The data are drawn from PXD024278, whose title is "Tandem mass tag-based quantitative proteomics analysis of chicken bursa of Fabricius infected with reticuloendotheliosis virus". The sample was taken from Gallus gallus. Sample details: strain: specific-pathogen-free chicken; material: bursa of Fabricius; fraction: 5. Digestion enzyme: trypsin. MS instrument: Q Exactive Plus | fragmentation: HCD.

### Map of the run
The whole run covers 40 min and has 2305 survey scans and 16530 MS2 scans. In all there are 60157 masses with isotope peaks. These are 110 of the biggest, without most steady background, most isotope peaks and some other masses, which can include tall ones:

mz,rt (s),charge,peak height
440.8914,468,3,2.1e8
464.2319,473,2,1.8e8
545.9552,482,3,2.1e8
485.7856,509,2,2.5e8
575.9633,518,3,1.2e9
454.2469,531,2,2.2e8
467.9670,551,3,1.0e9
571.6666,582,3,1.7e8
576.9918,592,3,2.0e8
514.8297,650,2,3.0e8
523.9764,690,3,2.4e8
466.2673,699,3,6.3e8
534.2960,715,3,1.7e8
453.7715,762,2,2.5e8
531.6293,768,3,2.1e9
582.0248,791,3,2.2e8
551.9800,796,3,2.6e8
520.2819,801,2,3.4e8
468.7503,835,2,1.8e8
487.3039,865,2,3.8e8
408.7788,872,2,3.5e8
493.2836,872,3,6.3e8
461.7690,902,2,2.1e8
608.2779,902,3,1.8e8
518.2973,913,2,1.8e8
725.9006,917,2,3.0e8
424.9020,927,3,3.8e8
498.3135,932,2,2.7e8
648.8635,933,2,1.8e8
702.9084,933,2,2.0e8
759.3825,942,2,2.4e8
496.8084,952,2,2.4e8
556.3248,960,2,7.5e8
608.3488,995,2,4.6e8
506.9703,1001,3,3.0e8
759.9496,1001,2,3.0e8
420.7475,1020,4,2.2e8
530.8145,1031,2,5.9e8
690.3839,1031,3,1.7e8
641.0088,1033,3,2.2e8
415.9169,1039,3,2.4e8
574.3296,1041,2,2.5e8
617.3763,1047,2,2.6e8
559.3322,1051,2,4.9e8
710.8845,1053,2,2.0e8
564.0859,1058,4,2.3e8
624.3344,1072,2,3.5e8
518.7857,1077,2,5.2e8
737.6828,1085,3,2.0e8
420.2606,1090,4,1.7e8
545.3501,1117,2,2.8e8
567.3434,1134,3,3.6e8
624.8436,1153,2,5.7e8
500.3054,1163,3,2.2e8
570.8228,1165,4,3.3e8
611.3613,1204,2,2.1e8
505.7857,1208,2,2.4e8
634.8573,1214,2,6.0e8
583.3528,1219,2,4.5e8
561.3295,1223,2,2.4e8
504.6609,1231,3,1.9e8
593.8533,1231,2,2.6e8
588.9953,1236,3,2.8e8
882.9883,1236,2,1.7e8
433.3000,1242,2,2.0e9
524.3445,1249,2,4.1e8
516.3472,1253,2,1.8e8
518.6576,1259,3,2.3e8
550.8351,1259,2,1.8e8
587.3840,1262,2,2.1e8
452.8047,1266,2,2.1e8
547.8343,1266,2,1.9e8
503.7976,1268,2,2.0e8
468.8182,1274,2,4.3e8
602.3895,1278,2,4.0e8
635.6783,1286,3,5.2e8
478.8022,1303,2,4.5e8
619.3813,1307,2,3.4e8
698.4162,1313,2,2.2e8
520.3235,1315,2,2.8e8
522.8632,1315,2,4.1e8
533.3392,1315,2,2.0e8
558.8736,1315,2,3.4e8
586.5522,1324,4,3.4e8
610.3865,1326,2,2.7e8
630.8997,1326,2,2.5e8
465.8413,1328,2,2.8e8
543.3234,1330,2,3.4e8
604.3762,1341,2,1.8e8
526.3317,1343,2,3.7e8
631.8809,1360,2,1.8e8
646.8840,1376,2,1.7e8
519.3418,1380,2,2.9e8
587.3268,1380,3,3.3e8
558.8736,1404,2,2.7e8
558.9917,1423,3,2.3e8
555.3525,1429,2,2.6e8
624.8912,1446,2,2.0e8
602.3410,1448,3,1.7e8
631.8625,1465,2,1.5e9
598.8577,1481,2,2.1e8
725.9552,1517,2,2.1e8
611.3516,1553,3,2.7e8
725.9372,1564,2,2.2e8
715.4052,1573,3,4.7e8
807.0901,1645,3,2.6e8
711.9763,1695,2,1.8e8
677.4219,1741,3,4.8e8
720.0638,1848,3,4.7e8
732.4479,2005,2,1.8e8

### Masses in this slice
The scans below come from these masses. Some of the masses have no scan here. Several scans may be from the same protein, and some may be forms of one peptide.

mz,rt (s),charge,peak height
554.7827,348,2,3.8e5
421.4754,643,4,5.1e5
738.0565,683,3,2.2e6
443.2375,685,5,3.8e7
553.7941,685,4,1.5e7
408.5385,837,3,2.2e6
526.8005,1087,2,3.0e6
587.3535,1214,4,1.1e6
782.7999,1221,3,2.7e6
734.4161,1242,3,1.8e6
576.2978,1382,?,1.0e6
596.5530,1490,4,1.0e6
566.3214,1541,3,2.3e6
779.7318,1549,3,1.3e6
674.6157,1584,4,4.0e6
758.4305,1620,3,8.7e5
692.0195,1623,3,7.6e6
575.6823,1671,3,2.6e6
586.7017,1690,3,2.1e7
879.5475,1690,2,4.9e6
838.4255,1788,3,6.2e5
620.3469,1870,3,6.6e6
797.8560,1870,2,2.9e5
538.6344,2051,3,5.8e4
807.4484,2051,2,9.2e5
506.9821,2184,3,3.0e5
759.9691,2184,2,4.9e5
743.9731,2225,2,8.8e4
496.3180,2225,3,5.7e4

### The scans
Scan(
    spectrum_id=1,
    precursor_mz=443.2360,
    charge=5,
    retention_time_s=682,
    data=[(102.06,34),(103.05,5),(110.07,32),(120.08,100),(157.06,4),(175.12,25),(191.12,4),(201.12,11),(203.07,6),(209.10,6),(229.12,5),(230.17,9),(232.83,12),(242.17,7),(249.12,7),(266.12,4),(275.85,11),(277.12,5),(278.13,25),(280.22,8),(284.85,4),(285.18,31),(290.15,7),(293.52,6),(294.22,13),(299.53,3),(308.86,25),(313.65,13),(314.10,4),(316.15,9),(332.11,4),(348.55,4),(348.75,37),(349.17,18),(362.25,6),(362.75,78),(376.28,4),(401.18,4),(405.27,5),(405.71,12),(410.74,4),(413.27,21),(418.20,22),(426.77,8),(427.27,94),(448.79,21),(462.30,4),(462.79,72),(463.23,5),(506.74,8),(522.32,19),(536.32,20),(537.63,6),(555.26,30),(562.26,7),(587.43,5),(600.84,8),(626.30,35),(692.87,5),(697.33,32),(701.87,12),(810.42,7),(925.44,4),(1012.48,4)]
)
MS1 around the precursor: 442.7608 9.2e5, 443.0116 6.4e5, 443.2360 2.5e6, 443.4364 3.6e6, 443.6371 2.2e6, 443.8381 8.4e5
Peak identities: 102.06 E immonium | 110.07 H immonium | 120.08 F immonium | 175.12 y1 | 201.12 DL-CO internal | 203.07 SD internal | 209.10 AH internal | 229.12 DL internal | 230.17 cleaved tag | 242.17 b2^3+ | 249.12 FE-CO internal | 266.12 HQ internal | 277.12 FE internal | 278.13 y4^2+ | 285.18 b3^3+ | 290.15 y2 | 294.22 b1^2+ | 308.86 b4^3+ | 313.65 y5^2+ | 314.10 ESD-H2O internal | 316.15 SDL internal | 332.11 ESD internal | 349.17 y6^2+ | 362.75 b2^2+ | 401.18 y3-NH3 | 405.71 y7^2+ | 418.20 y3 | 427.27 b3^2+ | 462.79 b4^2+ | 463.23 y8^2+ | 506.74 y9^2+ | 536.32 b5^2+ | 555.26 y4 | 562.26 y10-H2O^2+ | 587.43 b1 | 600.84 b6^2+ | 626.30 y5 | 692.87 b8-H2O^2+ | 697.33 y6 | 701.87 b8^2+ | 810.42 y7 | 925.44 y8 | 1012.48 y9
Proposed peptide: (tmt)-K(tmt)HEAFESDLAAHQDR
Confidence: 99%
Alternatives: none
Protein: Alpha-actinin-1 (ACTN1, P05094) (or a close relative)

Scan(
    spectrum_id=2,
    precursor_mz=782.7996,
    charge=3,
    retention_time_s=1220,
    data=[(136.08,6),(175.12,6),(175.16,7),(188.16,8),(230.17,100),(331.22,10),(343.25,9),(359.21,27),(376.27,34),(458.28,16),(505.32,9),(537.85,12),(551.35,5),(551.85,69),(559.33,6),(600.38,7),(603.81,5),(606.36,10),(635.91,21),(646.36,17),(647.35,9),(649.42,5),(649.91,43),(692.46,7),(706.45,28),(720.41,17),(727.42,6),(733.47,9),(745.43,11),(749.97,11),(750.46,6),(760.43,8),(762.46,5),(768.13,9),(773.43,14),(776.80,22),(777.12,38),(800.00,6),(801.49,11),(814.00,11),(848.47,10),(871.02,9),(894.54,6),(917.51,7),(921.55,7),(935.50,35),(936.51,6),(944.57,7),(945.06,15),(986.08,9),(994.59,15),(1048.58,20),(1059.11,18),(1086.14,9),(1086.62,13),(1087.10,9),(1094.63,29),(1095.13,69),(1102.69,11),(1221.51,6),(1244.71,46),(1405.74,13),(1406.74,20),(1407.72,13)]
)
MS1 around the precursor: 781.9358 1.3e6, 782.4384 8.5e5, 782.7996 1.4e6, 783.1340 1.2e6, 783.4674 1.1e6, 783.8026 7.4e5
Peak identities: 230.17 cleaved tag | 331.22 a1 | 359.21 b1 | 376.27 y1 | 458.28 b2 | 505.32 y2 | 551.85 b6^2+ | 559.33 b3 | 600.38 b7^2+ | 606.36 y3 | 646.36 b4 | 649.91 b8^2+ | 706.45 b9^2+ | 720.41 y4 | 727.42 b5-H2O | 745.43 b5 | 749.97 b10^2+ | 776.80 p-H2O^3+ | 777.12 p-NH3^3+ | 801.49 y10^2+ | 814.00 b11^2+ | 848.47 y5 | 871.02 b12^2+ | 894.54 y12^2+ | 921.55 b13^2+ | 935.50 y6 | 945.06 y13^2+ | 994.59 y14^2+ | 1048.58 y7 | 1102.69 b6 | 1244.71 y9
Proposed peptide: (tmt)-EVTSVK(tmt)PVLSQNTEK(tmt)
Confidence: 99%
Alternatives: none
Protein: Interleukin-1 receptor-associated kinase 4 (IRAK4, A0A8V0XDR5)

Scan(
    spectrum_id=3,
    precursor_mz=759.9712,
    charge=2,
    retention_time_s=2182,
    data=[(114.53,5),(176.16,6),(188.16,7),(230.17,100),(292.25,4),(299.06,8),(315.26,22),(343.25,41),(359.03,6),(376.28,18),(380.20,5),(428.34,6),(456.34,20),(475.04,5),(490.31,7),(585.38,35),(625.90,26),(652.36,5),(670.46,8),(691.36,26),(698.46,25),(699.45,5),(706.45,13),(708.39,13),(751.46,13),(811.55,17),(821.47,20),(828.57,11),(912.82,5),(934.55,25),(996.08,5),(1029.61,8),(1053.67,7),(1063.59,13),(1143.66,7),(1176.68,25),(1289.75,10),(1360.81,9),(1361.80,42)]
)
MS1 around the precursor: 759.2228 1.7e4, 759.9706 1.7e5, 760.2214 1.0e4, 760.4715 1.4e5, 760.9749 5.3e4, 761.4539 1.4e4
Peak identities: 230.17 cleaved tag | 315.26 a1 | 343.25 b1 | 376.28 y1 | 428.34 a2 | 456.34 b2 | 490.31 y2 | 585.38 b3 | 670.46 a4 | 691.36 y3-NH3 | 698.46 b4 | 708.39 y3 | 751.46 p-NH3^2+ | 811.55 b5 | 821.47 y4 | 934.55 y5 | 1029.61 b6 | 1063.59 y6 | 1143.66 b7 | 1176.68 y7
Proposed peptide: (tmt)-LLELLW(diox)NK(tmt)
Confidence: 90%
Alternatives: none
Protein: COP9 signalosome complex subunit 5 (RCJMB04_6l21, Q5ZLC3)

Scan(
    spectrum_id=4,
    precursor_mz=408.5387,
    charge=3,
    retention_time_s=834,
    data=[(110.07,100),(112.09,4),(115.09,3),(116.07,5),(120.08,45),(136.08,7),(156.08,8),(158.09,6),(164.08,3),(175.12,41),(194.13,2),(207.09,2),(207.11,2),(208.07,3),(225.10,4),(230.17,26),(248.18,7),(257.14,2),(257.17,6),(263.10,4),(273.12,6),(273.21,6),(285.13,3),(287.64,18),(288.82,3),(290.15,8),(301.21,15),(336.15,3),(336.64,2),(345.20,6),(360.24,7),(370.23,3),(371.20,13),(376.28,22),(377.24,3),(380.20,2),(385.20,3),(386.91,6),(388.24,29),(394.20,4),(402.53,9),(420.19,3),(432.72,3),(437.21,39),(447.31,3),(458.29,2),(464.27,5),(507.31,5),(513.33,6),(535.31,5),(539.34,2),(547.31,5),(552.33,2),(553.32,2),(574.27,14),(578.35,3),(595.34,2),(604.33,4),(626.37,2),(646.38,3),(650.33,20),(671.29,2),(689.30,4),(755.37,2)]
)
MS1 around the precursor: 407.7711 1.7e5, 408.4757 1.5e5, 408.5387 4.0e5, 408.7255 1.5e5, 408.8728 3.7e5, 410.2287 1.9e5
Peak identities: 110.07 H immonium | 112.09 R-NH3 immonium | 120.08 F immonium | 158.09 y1-NH3 | 175.12 y1 | 230.17 cleaved tag | 257.14 HF-CO internal | 263.10 FN(deam) internal | 273.12 y2-NH3 | 273.21 a1 | 285.13 HF internal | 287.64 y4^2+ | 290.15 y2 | 301.21 b1 | 336.15 y5-H2O^2+ | 336.64 y5-NH3^2+ | 360.24 a2 | 370.23 b2-H2O | 385.20 b5-H2O^2+ | 388.24 b2 | 394.20 b5^2+ | 402.53 p-H2O^3+ | 420.19 y3-NH3 | 437.21 y3 | 507.31 a3 | 535.31 b3 | 574.27 y4 | 650.33 b4 | 671.29 y5-H2O | 689.30 y5
Proposed peptide: (tmt)-ASFN(deam)HFDR
Confidence: 99%
Alternatives: none
Protein: Alpha-actinin-1 (ACTN1, P05094) (or a close relative)

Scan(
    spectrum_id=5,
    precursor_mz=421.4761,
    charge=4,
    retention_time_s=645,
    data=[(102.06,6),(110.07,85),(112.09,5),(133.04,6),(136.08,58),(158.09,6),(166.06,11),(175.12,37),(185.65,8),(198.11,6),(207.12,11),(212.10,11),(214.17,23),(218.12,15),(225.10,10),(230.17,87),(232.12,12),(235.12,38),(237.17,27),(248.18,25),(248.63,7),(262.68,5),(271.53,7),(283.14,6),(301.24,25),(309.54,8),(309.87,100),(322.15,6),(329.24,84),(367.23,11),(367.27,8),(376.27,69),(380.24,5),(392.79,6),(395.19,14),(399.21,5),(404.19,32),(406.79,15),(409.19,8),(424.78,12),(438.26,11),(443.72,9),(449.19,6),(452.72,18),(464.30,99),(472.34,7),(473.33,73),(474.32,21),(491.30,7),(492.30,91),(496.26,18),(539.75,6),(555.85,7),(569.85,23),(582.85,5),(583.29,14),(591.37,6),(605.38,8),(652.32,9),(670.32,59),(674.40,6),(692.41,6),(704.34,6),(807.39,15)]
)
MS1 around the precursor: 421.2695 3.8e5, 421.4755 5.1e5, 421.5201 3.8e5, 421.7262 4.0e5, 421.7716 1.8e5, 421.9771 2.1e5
Peak identities: 110.07 H immonium | 112.09 R-NH3 immonium | 136.08 Y immonium | 158.09 y1-NH3 | 175.12 y1 | 207.12 PH-CO internal | 225.10 HS internal | 230.17 cleaved tag | 235.12 PH internal | 248.63 y4^2+ | 301.24 a1 | 322.15 SPH internal | 329.24 b1 | 395.19 y7-H2O^2+ | 399.21 y3 | 404.19 y7^2+ | 443.72 y8-H2O^2+ | 452.72 y8^2+ | 464.30 a2 | 492.30 b2 | 496.26 y4 | 539.75 y10^2+ | 583.29 y5 | 605.38 b3 | 652.32 y6-H2O | 670.32 y6 | 674.40 b4-H2O | 692.41 b4 | 807.39 y7
Proposed peptide: (tmt)-VYISSPHSSPSHR
Confidence: 99%
Alternatives: none
Protein: WD repeat-containing protein 11 (WDR11, A0A8V0X592)

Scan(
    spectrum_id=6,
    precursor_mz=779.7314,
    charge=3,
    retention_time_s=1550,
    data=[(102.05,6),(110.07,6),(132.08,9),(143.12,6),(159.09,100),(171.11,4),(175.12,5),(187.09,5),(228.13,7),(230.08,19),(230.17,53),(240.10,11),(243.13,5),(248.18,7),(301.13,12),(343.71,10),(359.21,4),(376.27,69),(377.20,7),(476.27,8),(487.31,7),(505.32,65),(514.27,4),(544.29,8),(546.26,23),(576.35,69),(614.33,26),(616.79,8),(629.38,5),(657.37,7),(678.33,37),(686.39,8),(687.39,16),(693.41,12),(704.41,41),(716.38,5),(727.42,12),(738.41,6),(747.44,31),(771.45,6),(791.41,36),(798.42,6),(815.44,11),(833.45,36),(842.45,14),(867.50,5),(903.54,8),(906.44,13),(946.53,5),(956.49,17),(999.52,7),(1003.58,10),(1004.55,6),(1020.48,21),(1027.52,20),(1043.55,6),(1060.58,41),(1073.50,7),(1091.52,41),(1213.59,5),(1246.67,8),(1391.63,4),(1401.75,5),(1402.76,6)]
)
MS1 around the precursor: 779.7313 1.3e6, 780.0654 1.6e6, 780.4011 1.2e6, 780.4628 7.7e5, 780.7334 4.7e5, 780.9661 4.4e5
Peak identities: 102.05 E immonium | 143.12 GL-CO internal | 159.09 W immonium | 171.11 GL internal | 228.13 GGL internal | 230.08 N(deam)N internal | 230.17 cleaved tag | 243.13 LE internal | 343.71 y4-H2O^2+ | 376.27 y1 | 377.20 b1 | 476.27 b2 | 487.31 y2-H2O | 505.32 y2 | 576.35 y3 | 614.33 b4-CH4SO | 678.33 b4 | 686.39 y4-H2O | 687.39 y4-NH3 | 704.41 y4 | 716.38 y11^2+ | 727.42 b5-CH4SO | 791.41 b5 | 815.44 y5-H2O | 833.45 y5 | 842.45 b6-CH4SO | 906.44 b6 | 946.53 y6 | 956.49 b7-CH4SO | 1020.48 b7 | 1027.52 b8-CH4SO | 1043.55 y8-NH3 | 1060.58 y8 | 1073.50 b8-H2O | 1091.52 b8 | 1246.67 y9 | 1391.63 b11
Proposed peptide: (tmt)-M(ox)VSDIN(deam)NAWGGLEQAEK(tmt)
Confidence: 98%
Alternatives: none
Protein: Alpha-actinin-1 (ACTN1, P05094)

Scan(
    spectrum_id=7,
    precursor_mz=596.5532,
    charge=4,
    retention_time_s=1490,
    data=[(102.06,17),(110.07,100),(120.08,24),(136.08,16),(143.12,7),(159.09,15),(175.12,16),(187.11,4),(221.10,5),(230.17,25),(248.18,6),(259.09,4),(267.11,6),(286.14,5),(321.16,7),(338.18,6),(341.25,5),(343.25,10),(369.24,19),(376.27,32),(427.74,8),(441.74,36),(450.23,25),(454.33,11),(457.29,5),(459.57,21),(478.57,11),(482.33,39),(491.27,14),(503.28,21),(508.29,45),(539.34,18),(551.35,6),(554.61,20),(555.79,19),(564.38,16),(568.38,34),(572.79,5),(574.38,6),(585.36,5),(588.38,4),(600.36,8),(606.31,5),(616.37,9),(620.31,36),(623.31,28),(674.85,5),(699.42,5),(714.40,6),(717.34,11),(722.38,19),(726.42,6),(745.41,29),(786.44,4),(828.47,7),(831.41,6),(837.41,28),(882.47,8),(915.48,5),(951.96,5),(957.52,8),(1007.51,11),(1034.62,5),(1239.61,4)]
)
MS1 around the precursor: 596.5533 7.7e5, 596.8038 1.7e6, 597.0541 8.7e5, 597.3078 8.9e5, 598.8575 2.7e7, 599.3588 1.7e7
Peak identities: 102.06 E immonium | 110.07 H immonium | 136.08 Y immonium | 175.12 y1 | 230.17 cleaved tag | 259.09 EE internal | 267.11 EH internal | 286.14 GLD internal | 321.16 y2-NH3 | 338.18 y2 | 343.25 b1 | 441.74 b5^2+ | 459.57 b9^3+ | 478.57 b10^3+ | 491.27 b6^2+ | 503.28 b2 | 508.29 y4 | 554.61 b12^3+ | 555.79 b7^2+ | 572.79 y10^2+ | 588.38 a3 | 616.37 b3 | 620.31 b8^2+ | 623.31 y5 | 722.38 y6 | 745.41 b4 | 831.41 b12^2+ | 837.41 y7 | 882.47 b5 | 1007.51 y9
Proposed peptide: (tmt)-LC(cam)IEHVEEHGLDVDGLYR
Confidence: 99%
Alternatives: none
Protein: Rho GTPase-activating protein 12 (ARHGAP12, A0A8V0XT34)

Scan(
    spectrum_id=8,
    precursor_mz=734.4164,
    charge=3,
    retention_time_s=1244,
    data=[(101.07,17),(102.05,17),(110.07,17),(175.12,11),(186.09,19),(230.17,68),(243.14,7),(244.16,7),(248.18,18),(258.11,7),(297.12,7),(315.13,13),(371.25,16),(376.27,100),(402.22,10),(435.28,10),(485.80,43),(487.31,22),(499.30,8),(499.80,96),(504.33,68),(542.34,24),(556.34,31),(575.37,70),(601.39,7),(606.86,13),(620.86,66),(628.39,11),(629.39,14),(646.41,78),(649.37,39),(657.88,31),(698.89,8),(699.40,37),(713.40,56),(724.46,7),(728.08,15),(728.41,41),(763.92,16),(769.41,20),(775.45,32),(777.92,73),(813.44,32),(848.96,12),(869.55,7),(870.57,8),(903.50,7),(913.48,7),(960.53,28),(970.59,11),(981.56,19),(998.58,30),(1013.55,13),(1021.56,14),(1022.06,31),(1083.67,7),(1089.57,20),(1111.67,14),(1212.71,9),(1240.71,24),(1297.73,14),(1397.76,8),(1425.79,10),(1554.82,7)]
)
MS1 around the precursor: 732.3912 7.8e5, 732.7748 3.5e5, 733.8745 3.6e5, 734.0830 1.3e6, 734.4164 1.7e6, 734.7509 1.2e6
Peak identities: 101.07 Q immonium | 102.05 E immonium | 186.09 GQ internal | 230.17 cleaved tag | 243.14 LE internal | 244.16 y2-NH3^2+ | 258.11 EQ internal | 297.12 EGQ-H2O internal | 315.13 EGQ internal | 371.25 b4^2+ | 376.27 y1 | 435.28 b5^2+ | 487.31 y2-NH3 | 499.80 b6^2+ | 504.33 y2 | 556.34 b7^2+ | 575.37 y3 | 620.86 b8^2+ | 629.39 y4-NH3 | 646.41 y4 | 649.37 b9^2+ | 713.40 b10^2+ | 724.46 b4-NH3 | 728.08 p-H2O^3+ | 728.41 p-NH3^3+ | 769.41 b11-NH3^2+ | 775.45 y5 | 777.92 b11^2+ | 813.44 b12^2+ | 848.96 b13^2+ | 903.50 y6 | 960.53 y7 | 970.59 a6 | 981.56 b6-NH3 | 998.58 b6 | 1083.67 a7 | 1089.57 y8 | 1111.67 b7 | 1212.71 a8 | 1240.71 b8 | 1297.73 b9 | 1425.79 b10 | 1554.82 b11
Proposed peptide: (tmt)-LRLEQEIEGQEAAQK(tmt) as its M+1 isotope
Confidence: 99%
Alternatives: none
Protein: Inositol 1,4,5-trisphosphate receptor-interacting protein (ITPRIP, A0A8V0ZI81)

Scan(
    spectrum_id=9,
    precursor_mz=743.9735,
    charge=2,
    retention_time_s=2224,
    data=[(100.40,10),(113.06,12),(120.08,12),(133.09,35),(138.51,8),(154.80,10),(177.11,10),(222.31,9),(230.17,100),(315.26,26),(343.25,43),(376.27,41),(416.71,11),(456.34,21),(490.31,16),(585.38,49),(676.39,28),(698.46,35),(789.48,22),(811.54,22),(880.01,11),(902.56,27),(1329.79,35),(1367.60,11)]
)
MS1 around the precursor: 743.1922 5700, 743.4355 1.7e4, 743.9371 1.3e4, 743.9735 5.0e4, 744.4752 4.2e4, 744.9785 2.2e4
Relative to scan 3, the neutral mass is about 32.00 Da lighter. The peaks in common include that scan's b1, b2, b3, b4, b5, y1 and y2. Shifted by that mass: that scan's y3 to 676.39, y4 to 789.48, y5 to 902.56.
Peak identities: 230.17 cleaved tag | 315.26 a1 | 343.25 b1 | 376.27 y1 | 456.34 b2 | 490.31 y2 | 585.38 b3 | 676.39 y3 | 698.46 b4 | 789.48 y4 | 811.54 b5 | 902.56 y5
Proposed peptide: (tmt)-LLELLWNK(tmt)
Confidence: 99%
Alternatives: none
Protein: COP9 signalosome complex subunit 5 (RCJMB04_6l21, Q5ZLC3)

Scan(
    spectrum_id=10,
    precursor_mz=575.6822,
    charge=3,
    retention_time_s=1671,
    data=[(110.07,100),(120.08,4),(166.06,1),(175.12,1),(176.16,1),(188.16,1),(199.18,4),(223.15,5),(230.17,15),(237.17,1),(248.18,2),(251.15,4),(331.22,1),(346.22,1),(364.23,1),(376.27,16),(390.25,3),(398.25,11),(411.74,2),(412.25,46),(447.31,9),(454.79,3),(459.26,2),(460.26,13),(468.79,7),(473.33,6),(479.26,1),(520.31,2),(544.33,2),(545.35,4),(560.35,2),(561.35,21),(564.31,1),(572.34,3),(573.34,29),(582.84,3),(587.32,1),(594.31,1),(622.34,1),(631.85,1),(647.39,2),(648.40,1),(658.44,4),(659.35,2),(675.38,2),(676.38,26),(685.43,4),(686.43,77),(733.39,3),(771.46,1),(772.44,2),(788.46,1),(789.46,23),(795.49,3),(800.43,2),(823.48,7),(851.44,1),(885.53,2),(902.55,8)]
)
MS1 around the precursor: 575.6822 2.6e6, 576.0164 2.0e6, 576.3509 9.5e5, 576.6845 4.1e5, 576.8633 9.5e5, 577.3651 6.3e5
Peak identities: 110.07 H immonium | 223.15 LH-CO internal | 230.17 cleaved tag | 251.15 LH internal | 331.22 b1 | 364.23 ILH internal | 376.27 y1 | 412.25 b5^2+ | 447.31 y2 | 460.26 b2 | 468.79 b6^2+ | 479.26 HLID internal | 520.31 y7^2+ | 544.33 y3-NH3 | 545.35 a3 | 561.35 y3 | 573.34 b3 | 582.84 b8^2+ | 659.35 y4-NH3 | 675.38 b10^2+ | 676.38 y4 | 686.43 b4 | 771.46 y5-H2O | 772.44 y5-NH3 | 789.46 y5 | 795.49 a5 | 823.48 b5 | 885.53 y6-NH3 | 902.55 y6
Proposed peptide: (tmt)-TEILHLIDNAK(tmt)
Confidence: 99%
Alternatives: none
Protein: CCM2 scaffolding protein (CCM2, A0A8V1AA01)

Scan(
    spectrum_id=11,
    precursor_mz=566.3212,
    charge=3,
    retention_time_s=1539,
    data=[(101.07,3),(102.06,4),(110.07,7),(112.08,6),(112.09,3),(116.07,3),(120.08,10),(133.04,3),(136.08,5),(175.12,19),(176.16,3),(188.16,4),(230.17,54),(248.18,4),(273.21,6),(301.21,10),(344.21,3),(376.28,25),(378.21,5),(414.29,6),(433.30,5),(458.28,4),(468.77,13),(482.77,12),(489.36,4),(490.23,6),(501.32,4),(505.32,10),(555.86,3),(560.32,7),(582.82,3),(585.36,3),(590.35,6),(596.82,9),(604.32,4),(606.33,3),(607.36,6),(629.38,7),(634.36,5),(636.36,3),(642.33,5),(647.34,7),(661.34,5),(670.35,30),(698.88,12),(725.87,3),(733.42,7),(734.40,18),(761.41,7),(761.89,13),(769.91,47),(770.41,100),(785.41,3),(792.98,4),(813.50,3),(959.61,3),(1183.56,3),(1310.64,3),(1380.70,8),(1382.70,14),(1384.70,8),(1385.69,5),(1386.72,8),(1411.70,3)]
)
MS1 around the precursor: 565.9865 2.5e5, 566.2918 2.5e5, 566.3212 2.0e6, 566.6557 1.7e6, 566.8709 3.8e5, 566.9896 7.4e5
Peak identities: 101.07 Q immonium | 102.06 E immonium | 230.17 cleaved tag | 273.21 a1 | 301.21 b1 | 376.28 y1 | 414.29 b2 | 501.32 b3 | 505.32 y2 | 560.32 p-H2O^3+ | 629.38 b4 | 634.36 y3 | 642.33 y9^2+ | 698.88 y10^2+ | 733.42 y4 | 813.50 b6
Proposed peptide: (tmt)-ALSQLAEVEEK(tmt) with a sodium ion in place of a proton (+21.982 Da); the site is not settled
Confidence: 90%
Alternatives: none
Protein: Sorting nexin-1 (SNX1, A0A1L1S0C5)

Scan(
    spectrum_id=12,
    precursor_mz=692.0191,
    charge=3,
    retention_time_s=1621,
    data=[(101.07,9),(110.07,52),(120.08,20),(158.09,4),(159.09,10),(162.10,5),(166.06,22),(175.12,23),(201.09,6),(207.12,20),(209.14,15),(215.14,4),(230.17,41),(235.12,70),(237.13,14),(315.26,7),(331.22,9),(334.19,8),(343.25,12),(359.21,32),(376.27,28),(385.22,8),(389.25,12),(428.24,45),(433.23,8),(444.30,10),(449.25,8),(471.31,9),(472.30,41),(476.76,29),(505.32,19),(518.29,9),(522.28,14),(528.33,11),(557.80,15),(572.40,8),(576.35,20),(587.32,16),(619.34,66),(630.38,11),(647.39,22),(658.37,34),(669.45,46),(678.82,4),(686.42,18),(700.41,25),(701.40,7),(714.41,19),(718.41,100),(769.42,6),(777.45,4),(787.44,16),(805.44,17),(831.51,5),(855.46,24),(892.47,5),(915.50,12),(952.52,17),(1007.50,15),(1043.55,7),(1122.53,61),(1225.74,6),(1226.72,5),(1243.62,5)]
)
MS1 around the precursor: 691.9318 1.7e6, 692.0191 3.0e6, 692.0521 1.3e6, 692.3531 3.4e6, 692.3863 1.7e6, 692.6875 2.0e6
Peak identities: 110.07 H immonium | 120.08 F immonium | 158.09 y1-NH3 | 159.09 W immonium | 175.12 y1 | 207.12 PH-CO internal | 209.14 HV-CO internal | 215.14 TL internal | 230.17 cleaved tag | 235.12 PH internal | 237.13 HV internal | 331.22 a1 | 334.19 PHV internal | 359.21 b1 | 389.25 y3 | 428.24 y7^2+ | 444.30 a2 | 472.30 b2 | 476.76 y8^2+ | 518.29 y4 | 619.34 y5 | 630.38 a3 | 658.37 b3 | 678.82 b9^2+ | 718.41 y6 | 777.45 a4 | 787.44 b4-H2O | 805.44 b4 | 855.46 y7 | 892.47 b5 | 952.52 y8 | 1007.50 b6 | 1122.53 b7
Proposed peptide: (tmt)-ELWFSDDPHVTETLR
Confidence: 99%
Alternatives: none
Protein: Apoptosis-inducing factor 1, mitochondrial (AIFM1, A0A8V0YWM3)

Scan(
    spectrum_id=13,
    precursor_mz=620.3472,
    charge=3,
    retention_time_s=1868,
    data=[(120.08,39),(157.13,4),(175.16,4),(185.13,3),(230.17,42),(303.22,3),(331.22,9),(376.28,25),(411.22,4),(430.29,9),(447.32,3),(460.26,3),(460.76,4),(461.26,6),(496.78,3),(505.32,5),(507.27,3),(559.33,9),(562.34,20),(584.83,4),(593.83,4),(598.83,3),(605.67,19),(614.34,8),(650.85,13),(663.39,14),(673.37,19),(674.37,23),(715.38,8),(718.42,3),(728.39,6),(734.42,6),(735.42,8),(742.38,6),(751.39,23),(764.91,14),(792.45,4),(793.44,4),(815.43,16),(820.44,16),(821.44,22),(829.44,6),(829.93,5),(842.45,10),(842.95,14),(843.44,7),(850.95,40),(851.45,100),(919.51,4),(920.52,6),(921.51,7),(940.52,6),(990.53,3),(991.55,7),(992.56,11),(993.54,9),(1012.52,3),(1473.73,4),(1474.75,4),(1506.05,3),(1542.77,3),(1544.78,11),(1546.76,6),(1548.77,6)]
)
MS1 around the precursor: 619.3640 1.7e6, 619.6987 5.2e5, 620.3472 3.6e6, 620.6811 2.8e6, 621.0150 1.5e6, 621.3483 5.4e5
Peak identities: no ion series assigned
Proposed peptide: unknown

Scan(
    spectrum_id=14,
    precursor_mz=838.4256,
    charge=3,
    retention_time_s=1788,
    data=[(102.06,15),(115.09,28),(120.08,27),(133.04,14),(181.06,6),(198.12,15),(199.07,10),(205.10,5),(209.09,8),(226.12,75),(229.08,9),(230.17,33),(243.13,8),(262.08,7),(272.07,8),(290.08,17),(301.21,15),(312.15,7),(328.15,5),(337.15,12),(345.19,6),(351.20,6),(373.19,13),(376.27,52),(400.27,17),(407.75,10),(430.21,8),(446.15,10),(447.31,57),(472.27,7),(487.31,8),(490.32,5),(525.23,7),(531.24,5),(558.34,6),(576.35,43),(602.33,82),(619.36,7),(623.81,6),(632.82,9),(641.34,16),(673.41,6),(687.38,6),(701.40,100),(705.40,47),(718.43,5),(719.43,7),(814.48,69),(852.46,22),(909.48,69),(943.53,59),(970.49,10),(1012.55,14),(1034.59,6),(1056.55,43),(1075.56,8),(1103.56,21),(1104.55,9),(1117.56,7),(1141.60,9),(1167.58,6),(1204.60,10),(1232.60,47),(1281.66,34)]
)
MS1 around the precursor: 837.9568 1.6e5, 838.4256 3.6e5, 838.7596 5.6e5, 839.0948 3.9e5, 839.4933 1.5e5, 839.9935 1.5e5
Peak identities: 102.06 E immonium | 120.08 F immonium | 133.04 C(cam) immonium | 198.12 PQ-CO internal | 205.10 FG internal | 226.12 PQ internal | 230.17 cleaved tag | 243.13 LE internal | 262.08 EC(cam)-CO internal | 272.07 EC(cam)-H2O internal | 290.08 EC(cam) internal | 301.21 b1 | 373.19 PQF internal | 376.27 y1 | 400.27 b2 | 430.21 PQFG internal | 447.31 y2 | 487.31 b3 | 558.34 y3-H2O | 576.35 y3 | 602.33 b4 | 632.82 y9-NH3^2+ | 641.34 y9^2+ | 673.41 a5 | 687.38 y4-H2O | 701.40 b5 | 705.40 y4 | 814.48 b6 | 852.46 y5 | 909.48 y6 | 943.53 b7 | 1056.55 y7 | 1075.56 a8 | 1103.56 b8 | 1167.58 y8-NH3 | 1204.60 a9 | 1232.60 b9 | 1281.66 y9
Proposed peptide: (tmt)-AVSDVLEC(cam)EPQFGFEEAK(tmt)
Confidence: 99%
Alternatives: none
Protein: 4'-phosphopantetheine phosphatase (PANK4, A0A8V0Z4N5)

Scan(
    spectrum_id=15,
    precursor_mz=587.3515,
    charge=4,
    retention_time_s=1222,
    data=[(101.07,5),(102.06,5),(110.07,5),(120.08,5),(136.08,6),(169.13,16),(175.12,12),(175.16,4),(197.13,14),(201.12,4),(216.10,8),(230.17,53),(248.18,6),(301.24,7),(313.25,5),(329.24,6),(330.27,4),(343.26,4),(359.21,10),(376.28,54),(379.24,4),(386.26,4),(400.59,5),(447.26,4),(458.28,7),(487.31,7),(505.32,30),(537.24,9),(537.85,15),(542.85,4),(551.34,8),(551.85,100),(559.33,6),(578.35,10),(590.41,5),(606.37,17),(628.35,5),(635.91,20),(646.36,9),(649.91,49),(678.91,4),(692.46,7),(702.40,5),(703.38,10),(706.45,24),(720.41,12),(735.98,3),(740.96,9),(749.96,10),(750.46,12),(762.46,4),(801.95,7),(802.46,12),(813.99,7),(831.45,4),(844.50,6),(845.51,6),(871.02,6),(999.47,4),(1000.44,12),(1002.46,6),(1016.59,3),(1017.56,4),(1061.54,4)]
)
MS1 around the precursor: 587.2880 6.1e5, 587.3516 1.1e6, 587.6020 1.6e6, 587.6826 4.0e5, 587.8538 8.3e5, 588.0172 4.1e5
Same neutral mass as scan 2, at another charge and at about the same time. Recurring here: that scan's b9^2+, b10^2+, b11^2+, b12^2+, y1, y2, y3 and y4.
Peak identities: 101.07 Q immonium | 102.06 E immonium | 169.13 PV-CO internal | 197.13 PV internal | 201.12 VT internal | 216.10 SQ internal | 230.17 cleaved tag | 359.21 b1 | 376.28 y1 | 458.28 b2 | 487.31 y2-H2O | 505.32 y2 | 542.85 b6-H2O^2+ | 551.85 b6^2+ | 559.33 b3 | 606.37 y3 | 628.35 b4-H2O | 646.36 b4 | 649.91 b8^2+ | 702.40 y4-H2O | 703.38 y4-NH3 | 706.45 b9^2+ | 720.41 y4 | 740.96 b10-H2O^2+ | 749.96 b10^2+ | 750.46 b10^2+ 13C | 813.99 b11^2+ | 831.45 y5-NH3 | 871.02 b12^2+
Proposed peptide: (tmt)-EVTSVK(tmt)PVLSQNTEK(tmt)
Confidence: 99%
Alternatives: none
Protein: Interleukin-1 receptor-associated kinase 4 (IRAK4, A0A8V0XDR5)

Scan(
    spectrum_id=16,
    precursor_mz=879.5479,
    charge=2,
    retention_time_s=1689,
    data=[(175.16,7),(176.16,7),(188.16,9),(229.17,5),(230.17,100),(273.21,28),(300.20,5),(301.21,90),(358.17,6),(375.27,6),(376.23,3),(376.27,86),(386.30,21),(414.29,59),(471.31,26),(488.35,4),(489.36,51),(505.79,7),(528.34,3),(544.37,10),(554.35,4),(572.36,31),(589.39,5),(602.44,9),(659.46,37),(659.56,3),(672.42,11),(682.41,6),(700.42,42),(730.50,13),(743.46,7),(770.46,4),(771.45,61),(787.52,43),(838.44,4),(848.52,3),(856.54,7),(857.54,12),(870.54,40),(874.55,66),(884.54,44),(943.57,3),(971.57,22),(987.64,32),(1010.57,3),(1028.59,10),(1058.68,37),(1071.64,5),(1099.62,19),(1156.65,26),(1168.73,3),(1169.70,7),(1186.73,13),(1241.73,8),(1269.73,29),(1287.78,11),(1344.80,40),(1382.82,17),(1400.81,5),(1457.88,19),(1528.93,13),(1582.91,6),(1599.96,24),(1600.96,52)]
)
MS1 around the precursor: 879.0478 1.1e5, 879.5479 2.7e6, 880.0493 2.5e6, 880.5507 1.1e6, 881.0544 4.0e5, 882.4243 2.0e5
Peak identities: 230.17 cleaved tag | 273.21 a1 | 301.21 b1 | 358.17 GTQA internal | 376.27 y1 | 386.30 a2 | 414.29 b2 | 471.31 b3 | 489.36 y2 | 544.37 a4 | 554.35 b4-H2O | 572.36 b4 | 602.44 y3 | 659.46 y4 | 672.42 a5 | 682.41 b5-H2O | 700.42 b5 | 730.50 y5 | 743.46 a6 | 771.45 b6 | 787.52 y6 | 856.54 y7-H2O | 870.54 p-H2O^2+ | 874.55 y7 | 884.54 b7 | 943.57 a8 | 971.57 b8 | 987.64 y8 | 1028.59 b9 | 1058.68 y9 | 1099.62 b10 | 1156.65 b11 | 1168.73 y10-H2O | 1169.70 y10-NH3 | 1186.73 y10 | 1241.73 a12 | 1269.73 b12 | 1287.78 y11 | 1344.80 y12 | 1382.82 b13 | 1457.88 y13
Proposed peptide: (tmt)-AIGTQALSGAGILK(tmt)
Confidence: 99%
Alternatives: none
Protein: Sorting nexin-1 (SNX1, A0A1L1S0C5)

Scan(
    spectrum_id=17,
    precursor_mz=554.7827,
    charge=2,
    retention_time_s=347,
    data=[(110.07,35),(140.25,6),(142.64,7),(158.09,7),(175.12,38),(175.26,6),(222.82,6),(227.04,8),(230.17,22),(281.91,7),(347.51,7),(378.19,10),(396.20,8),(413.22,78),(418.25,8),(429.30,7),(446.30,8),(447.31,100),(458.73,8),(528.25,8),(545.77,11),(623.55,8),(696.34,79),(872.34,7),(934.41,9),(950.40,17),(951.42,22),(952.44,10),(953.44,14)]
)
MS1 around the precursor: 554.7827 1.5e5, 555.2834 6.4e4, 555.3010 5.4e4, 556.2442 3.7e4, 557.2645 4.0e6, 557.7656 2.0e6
Peak identities: 110.07 H immonium | 158.09 y1-NH3 | 175.12 y1 | 230.17 cleaved tag | 396.20 y3-NH3 | 413.22 y3 | 418.25 b2 | 458.73 b6-H2O^2+ | 528.25 y4 | 545.77 p-H2O^2+ | 696.34 b4
Proposed peptide: (tmt)-STYDHTR
Confidence: 90%
Alternatives: none
Protein: WD repeat-containing protein 11 (WDR11, A0A8V0X592)

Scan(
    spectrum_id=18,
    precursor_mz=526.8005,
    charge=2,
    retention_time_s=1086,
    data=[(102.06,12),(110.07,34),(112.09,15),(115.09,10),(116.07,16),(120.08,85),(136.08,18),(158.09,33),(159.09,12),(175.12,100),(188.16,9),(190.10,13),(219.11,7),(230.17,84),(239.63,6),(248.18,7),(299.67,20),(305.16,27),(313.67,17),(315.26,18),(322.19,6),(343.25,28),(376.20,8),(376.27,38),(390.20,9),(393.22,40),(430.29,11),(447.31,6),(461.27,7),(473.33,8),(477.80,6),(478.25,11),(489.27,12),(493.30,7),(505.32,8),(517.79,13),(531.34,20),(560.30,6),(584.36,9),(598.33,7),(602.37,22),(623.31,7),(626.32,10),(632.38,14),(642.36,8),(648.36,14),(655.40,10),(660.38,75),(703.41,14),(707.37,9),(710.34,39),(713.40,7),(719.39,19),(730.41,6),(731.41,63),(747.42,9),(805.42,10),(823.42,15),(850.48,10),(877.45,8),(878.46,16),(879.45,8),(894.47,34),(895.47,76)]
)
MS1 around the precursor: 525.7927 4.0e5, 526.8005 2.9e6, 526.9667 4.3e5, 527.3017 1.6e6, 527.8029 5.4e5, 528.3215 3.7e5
Peak identities: 102.06 E immonium | 112.09 R-NH3 immonium | 120.08 F immonium | 158.09 y1-NH3 | 175.12 y1 | 219.11 AF internal | 230.17 cleaved tag | 305.16 y2-NH3 | 315.26 a1 | 322.19 y2 | 343.25 b1 | 376.20 y3-NH3 | 393.22 y3 | 430.29 b2 | 517.79 p-H2O^2+ | 531.34 b3 | 623.31 y5 | 632.38 a4 | 642.36 b4-H2O | 660.38 b4 | 710.34 y6 | 713.40 b5-H2O | 731.41 b5 | 878.46 b6
Proposed peptide: (tmt)-LSTEAFR
Confidence: 99%
Alternatives: none
Protein: RNA polymerase II associated protein 1 (RPAP1, A0A8V0ZBS1)

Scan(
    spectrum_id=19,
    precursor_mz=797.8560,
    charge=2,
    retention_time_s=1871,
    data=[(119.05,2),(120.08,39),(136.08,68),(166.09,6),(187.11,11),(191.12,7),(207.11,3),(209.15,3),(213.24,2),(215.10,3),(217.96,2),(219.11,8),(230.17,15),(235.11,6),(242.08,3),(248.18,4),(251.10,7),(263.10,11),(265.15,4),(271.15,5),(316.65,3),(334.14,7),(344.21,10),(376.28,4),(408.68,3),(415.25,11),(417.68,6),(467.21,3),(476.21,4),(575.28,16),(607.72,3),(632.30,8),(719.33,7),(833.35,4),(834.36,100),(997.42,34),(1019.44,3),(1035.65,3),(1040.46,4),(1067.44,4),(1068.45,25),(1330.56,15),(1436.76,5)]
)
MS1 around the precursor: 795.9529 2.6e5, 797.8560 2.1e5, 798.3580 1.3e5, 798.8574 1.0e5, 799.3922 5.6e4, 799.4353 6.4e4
Peak identities: 120.08 F immonium | 136.08 Y immonium | 166.09 y1 | 187.11 DV-CO internal | 191.12 AF-CO internal | 207.11 YA-CO internal | 215.10 DV internal | 219.11 AF internal | 230.17 cleaved tag | 235.11 YA internal | 263.10 FD internal | 265.15 y2 | 334.14 AFD internal | 344.21 b1 | 415.25 b2 | 575.28 b3 | 632.30 b4 | 719.33 b5 | 834.36 b6 | 997.42 b7 | 1040.46 a8 | 1068.45 b8 | 1330.56 b10
Proposed peptide: (tmt)-NAC(cam)GSDYAFDVF
Confidence: 99%
Alternatives: none
Protein: NADH dehydrogenase [ubiquinone] flavoprotein 1, mitochondrial (NDUFV1, Q5ZHS2)

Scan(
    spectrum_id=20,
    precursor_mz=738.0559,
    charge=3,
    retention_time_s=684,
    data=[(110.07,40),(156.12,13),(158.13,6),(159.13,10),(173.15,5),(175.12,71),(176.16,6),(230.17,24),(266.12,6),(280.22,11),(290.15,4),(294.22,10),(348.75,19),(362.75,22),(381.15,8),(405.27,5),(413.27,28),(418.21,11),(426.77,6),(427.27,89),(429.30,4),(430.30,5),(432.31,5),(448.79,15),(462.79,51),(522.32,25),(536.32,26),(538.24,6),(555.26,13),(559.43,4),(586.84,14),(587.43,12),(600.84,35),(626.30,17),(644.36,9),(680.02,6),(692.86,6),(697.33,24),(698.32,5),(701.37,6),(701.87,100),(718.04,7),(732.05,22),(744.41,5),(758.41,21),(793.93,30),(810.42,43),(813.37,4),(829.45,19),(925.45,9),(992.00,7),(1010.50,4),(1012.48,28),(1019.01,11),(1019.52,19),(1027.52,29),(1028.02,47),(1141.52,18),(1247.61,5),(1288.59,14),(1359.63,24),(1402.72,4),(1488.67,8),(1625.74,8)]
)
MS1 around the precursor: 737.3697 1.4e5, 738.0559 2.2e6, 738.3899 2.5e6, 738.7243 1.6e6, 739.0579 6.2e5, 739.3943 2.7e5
Same neutral mass as scan 1, at another charge and at about the same time. Recurring here: scan 1's y2, y3, y4, y5, y6, y7, y8 and y9.
Peak identities: 110.07 H immonium | 175.12 y1 | 230.17 cleaved tag | 266.12 HQ internal | 290.15 y2 | 294.22 b1^2+ | 362.75 b2^2+ | 381.15 HQD internal | 418.21 y3 | 427.27 b3^2+ | 462.79 b4^2+ | 536.32 b5^2+ | 538.24 y4-NH3 | 555.26 y4 | 559.43 a1 | 587.43 b1 | 600.84 b6^2+ | 626.30 y5 | 644.36 b7^2+ | 692.86 b8-H2O^2+ | 697.33 y6 | 701.87 b8^2+ | 732.05 p-H2O^3+ | 758.41 b9^2+ | 793.93 b10^2+ | 810.42 y7 | 813.37 y14^2+ | 829.45 b11^2+ | 925.45 y8 | 1012.48 y9 | 1019.52 b14^2+ | 1141.52 y10 | 1288.59 y11 | 1359.63 y12 | 1488.67 y13 | 1625.74 y14
Proposed peptide: (tmt)-K(tmt)HEAFESDLAAHQDR
Confidence: 99%
Alternatives: none
Protein: Alpha-actinin-1 (ACTN1, P05094) (or a close relative)

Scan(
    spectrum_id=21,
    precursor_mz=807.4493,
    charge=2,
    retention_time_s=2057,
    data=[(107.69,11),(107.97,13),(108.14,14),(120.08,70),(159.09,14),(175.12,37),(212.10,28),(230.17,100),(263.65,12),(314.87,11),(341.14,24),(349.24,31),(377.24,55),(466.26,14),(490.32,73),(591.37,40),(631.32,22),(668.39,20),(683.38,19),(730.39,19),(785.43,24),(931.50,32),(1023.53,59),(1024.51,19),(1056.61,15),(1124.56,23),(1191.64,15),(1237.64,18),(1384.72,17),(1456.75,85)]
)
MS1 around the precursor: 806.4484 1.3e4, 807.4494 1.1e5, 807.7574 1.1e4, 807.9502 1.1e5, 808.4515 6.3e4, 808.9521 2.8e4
Peak identities: 120.08 F immonium | 175.12 y1 | 212.10 PN internal | 230.17 cleaved tag | 341.14 PNE internal | 349.24 a1 | 377.24 b1 | 490.32 b2 | 591.37 b3 | 683.38 y5 | 785.43 b5-NH3 | 931.50 b6 | 1023.53 y8 | 1124.56 y9 | 1191.64 b8 | 1237.64 y10
Proposed peptide: (tmt)-FLTPNELFFTR
Confidence: 99%
Alternatives: none
Protein: Sulfite oxidase (SUOX, P07850)

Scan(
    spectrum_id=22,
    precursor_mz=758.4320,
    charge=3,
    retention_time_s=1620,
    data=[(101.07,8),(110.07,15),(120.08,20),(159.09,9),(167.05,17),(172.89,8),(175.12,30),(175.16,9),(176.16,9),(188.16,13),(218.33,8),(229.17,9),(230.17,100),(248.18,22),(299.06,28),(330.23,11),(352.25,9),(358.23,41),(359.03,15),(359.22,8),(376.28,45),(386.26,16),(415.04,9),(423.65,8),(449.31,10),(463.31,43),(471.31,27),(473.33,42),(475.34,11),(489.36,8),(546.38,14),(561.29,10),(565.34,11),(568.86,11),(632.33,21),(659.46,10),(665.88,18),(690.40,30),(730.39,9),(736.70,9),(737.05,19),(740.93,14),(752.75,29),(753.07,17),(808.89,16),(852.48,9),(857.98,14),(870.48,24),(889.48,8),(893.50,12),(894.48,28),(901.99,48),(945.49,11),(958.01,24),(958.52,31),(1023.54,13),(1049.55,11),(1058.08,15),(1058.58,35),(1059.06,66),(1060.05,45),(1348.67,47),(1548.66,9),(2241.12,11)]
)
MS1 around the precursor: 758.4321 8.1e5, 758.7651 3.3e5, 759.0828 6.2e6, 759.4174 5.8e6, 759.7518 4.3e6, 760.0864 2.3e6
Peak identities: 101.07 Q immonium | 120.08 F immonium | 175.12 y1 | 230.17 cleaved tag | 330.23 a1 | 358.23 b1 | 463.31 b4^2+ | 471.31 b2 | 568.86 b6^2+ | 690.40 b8^2+ | 740.93 b9^2+ | 752.75 p-NH3^3+ | 870.48 b11^2+ | 894.48 y7 | 901.99 y13^2+ | 958.52 y14^2+ | 1348.67 y11
Proposed peptide: (tmt)-QLPK(tmt)PNQDTMQVLFR
Confidence: 99%
Alternatives: none
Protein: Rho GTPase-activating protein 12 (ARHGAP12, A0A8V0XT34)

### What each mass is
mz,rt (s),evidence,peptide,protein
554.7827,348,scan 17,(tmt)-STYDHTR,WDR11
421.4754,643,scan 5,(tmt)-VYISSPHSSPSHR,WDR11
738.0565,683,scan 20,(tmt)-K(tmt)HEAFESDLAAHQDR,ACTN1 (or a close relative)
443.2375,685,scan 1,(tmt)-K(tmt)HEAFESDLAAHQDR,ACTN1 (or a close relative)
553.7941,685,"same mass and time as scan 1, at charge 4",(tmt)-K(tmt)HEAFESDLAAHQDR,ACTN1 (or a close relative)
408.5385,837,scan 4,(tmt)-ASFN(deam)HFDR,ACTN1 (or a close relative)
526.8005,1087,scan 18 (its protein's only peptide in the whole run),(tmt)-LSTEAFR,RPAP1 (rests on one peptide)
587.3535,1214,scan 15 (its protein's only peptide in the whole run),(tmt)-EVTSVK(tmt)PVLSQNTEK(tmt),IRAK4 (rests on one peptide)
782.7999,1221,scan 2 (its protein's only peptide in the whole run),(tmt)-EVTSVK(tmt)PVLSQNTEK(tmt),IRAK4 (rests on one peptide)
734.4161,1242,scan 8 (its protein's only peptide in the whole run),(tmt)-LRLEQEIEGQEAAQK(tmt) as its M+1 isotope,ITPRIP (rests on one peptide)
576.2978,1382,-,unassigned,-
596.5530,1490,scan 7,(tmt)-LC(cam)IEHVEEHGLDVDGLYR,ARHGAP12
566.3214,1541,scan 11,"(tmt)-ALSQLAEVEEK(tmt) and a sodium ion in place of a proton (+21.982 Da), position not fixed by the fragments",SNX1
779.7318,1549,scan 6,(tmt)-M(ox)VSDIN(deam)NAWGGLEQAEK(tmt),ACTN1
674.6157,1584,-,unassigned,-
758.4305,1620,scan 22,(tmt)-QLPK(tmt)PNQDTMQVLFR,ARHGAP12
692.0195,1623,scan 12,(tmt)-ELWFSDDPHVTETLR,AIFM1
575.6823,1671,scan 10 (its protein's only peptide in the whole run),(tmt)-TEILHLIDNAK(tmt),CCM2 (rests on one peptide)
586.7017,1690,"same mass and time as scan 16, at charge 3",(tmt)-AIGTQALSGAGILK(tmt),SNX1
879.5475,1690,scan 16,(tmt)-AIGTQALSGAGILK(tmt),SNX1
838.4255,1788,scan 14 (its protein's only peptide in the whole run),(tmt)-AVSDVLEC(cam)EPQFGFEEAK(tmt),PANK4 (rests on one peptide)
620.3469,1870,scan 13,unassigned,-
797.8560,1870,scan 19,(tmt)-NAC(cam)GSDYAFDVF,NDUFV1
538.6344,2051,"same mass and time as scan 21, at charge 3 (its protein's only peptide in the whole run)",(tmt)-FLTPNELFFTR,SUOX (rests on one peptide)
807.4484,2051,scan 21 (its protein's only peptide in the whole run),(tmt)-FLTPNELFFTR,SUOX (rests on one peptide)
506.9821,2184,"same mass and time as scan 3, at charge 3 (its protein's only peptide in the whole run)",(tmt)-LLELLW(diox)NK(tmt),COP9 signalosome complex subunit 5 (Q5ZLC3) (rests on one peptide)
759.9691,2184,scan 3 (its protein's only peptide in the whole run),(tmt)-LLELLW(diox)NK(tmt),COP9 signalosome complex subunit 5 (Q5ZLC3) (rests on one peptide)
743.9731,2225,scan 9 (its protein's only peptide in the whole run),(tmt)-LLELLWNK(tmt),COP9 signalosome complex subunit 5 (Q5ZLC3) (rests on one peptide)
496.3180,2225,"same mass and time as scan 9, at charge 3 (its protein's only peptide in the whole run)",(tmt)-LLELLWNK(tmt),COP9 signalosome complex subunit 5 (Q5ZLC3) (rests on one peptide)

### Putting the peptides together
- Scans 1, 4, 6 and 20: 3 peptides of Alpha-actinin-1 (ACTN1, P05094). These scans cover residues 361-377, 437-451 and 754-761 of its 893 residues. 2 of the peptides could also come from a close relative.
- Scans 5 and 17: 2 peptides of WD repeat-containing protein 11 (WDR11, A0A8V0X592). These scans cover residues 192-204 and 981-987 of its 1213 residues.
- Scans 7 and 22: 2 peptides of Rho GTPase-activating protein 12 (ARHGAP12, A0A8V0XT34). These scans cover residues 727-744 and 823-837 of its 898 residues.
- Scans 11 and 16: 2 peptides of Sorting nexin-1 (SNX1, A0A1L1S0C5). These scans cover residues 265-278 and 358-368 of its 514 residues.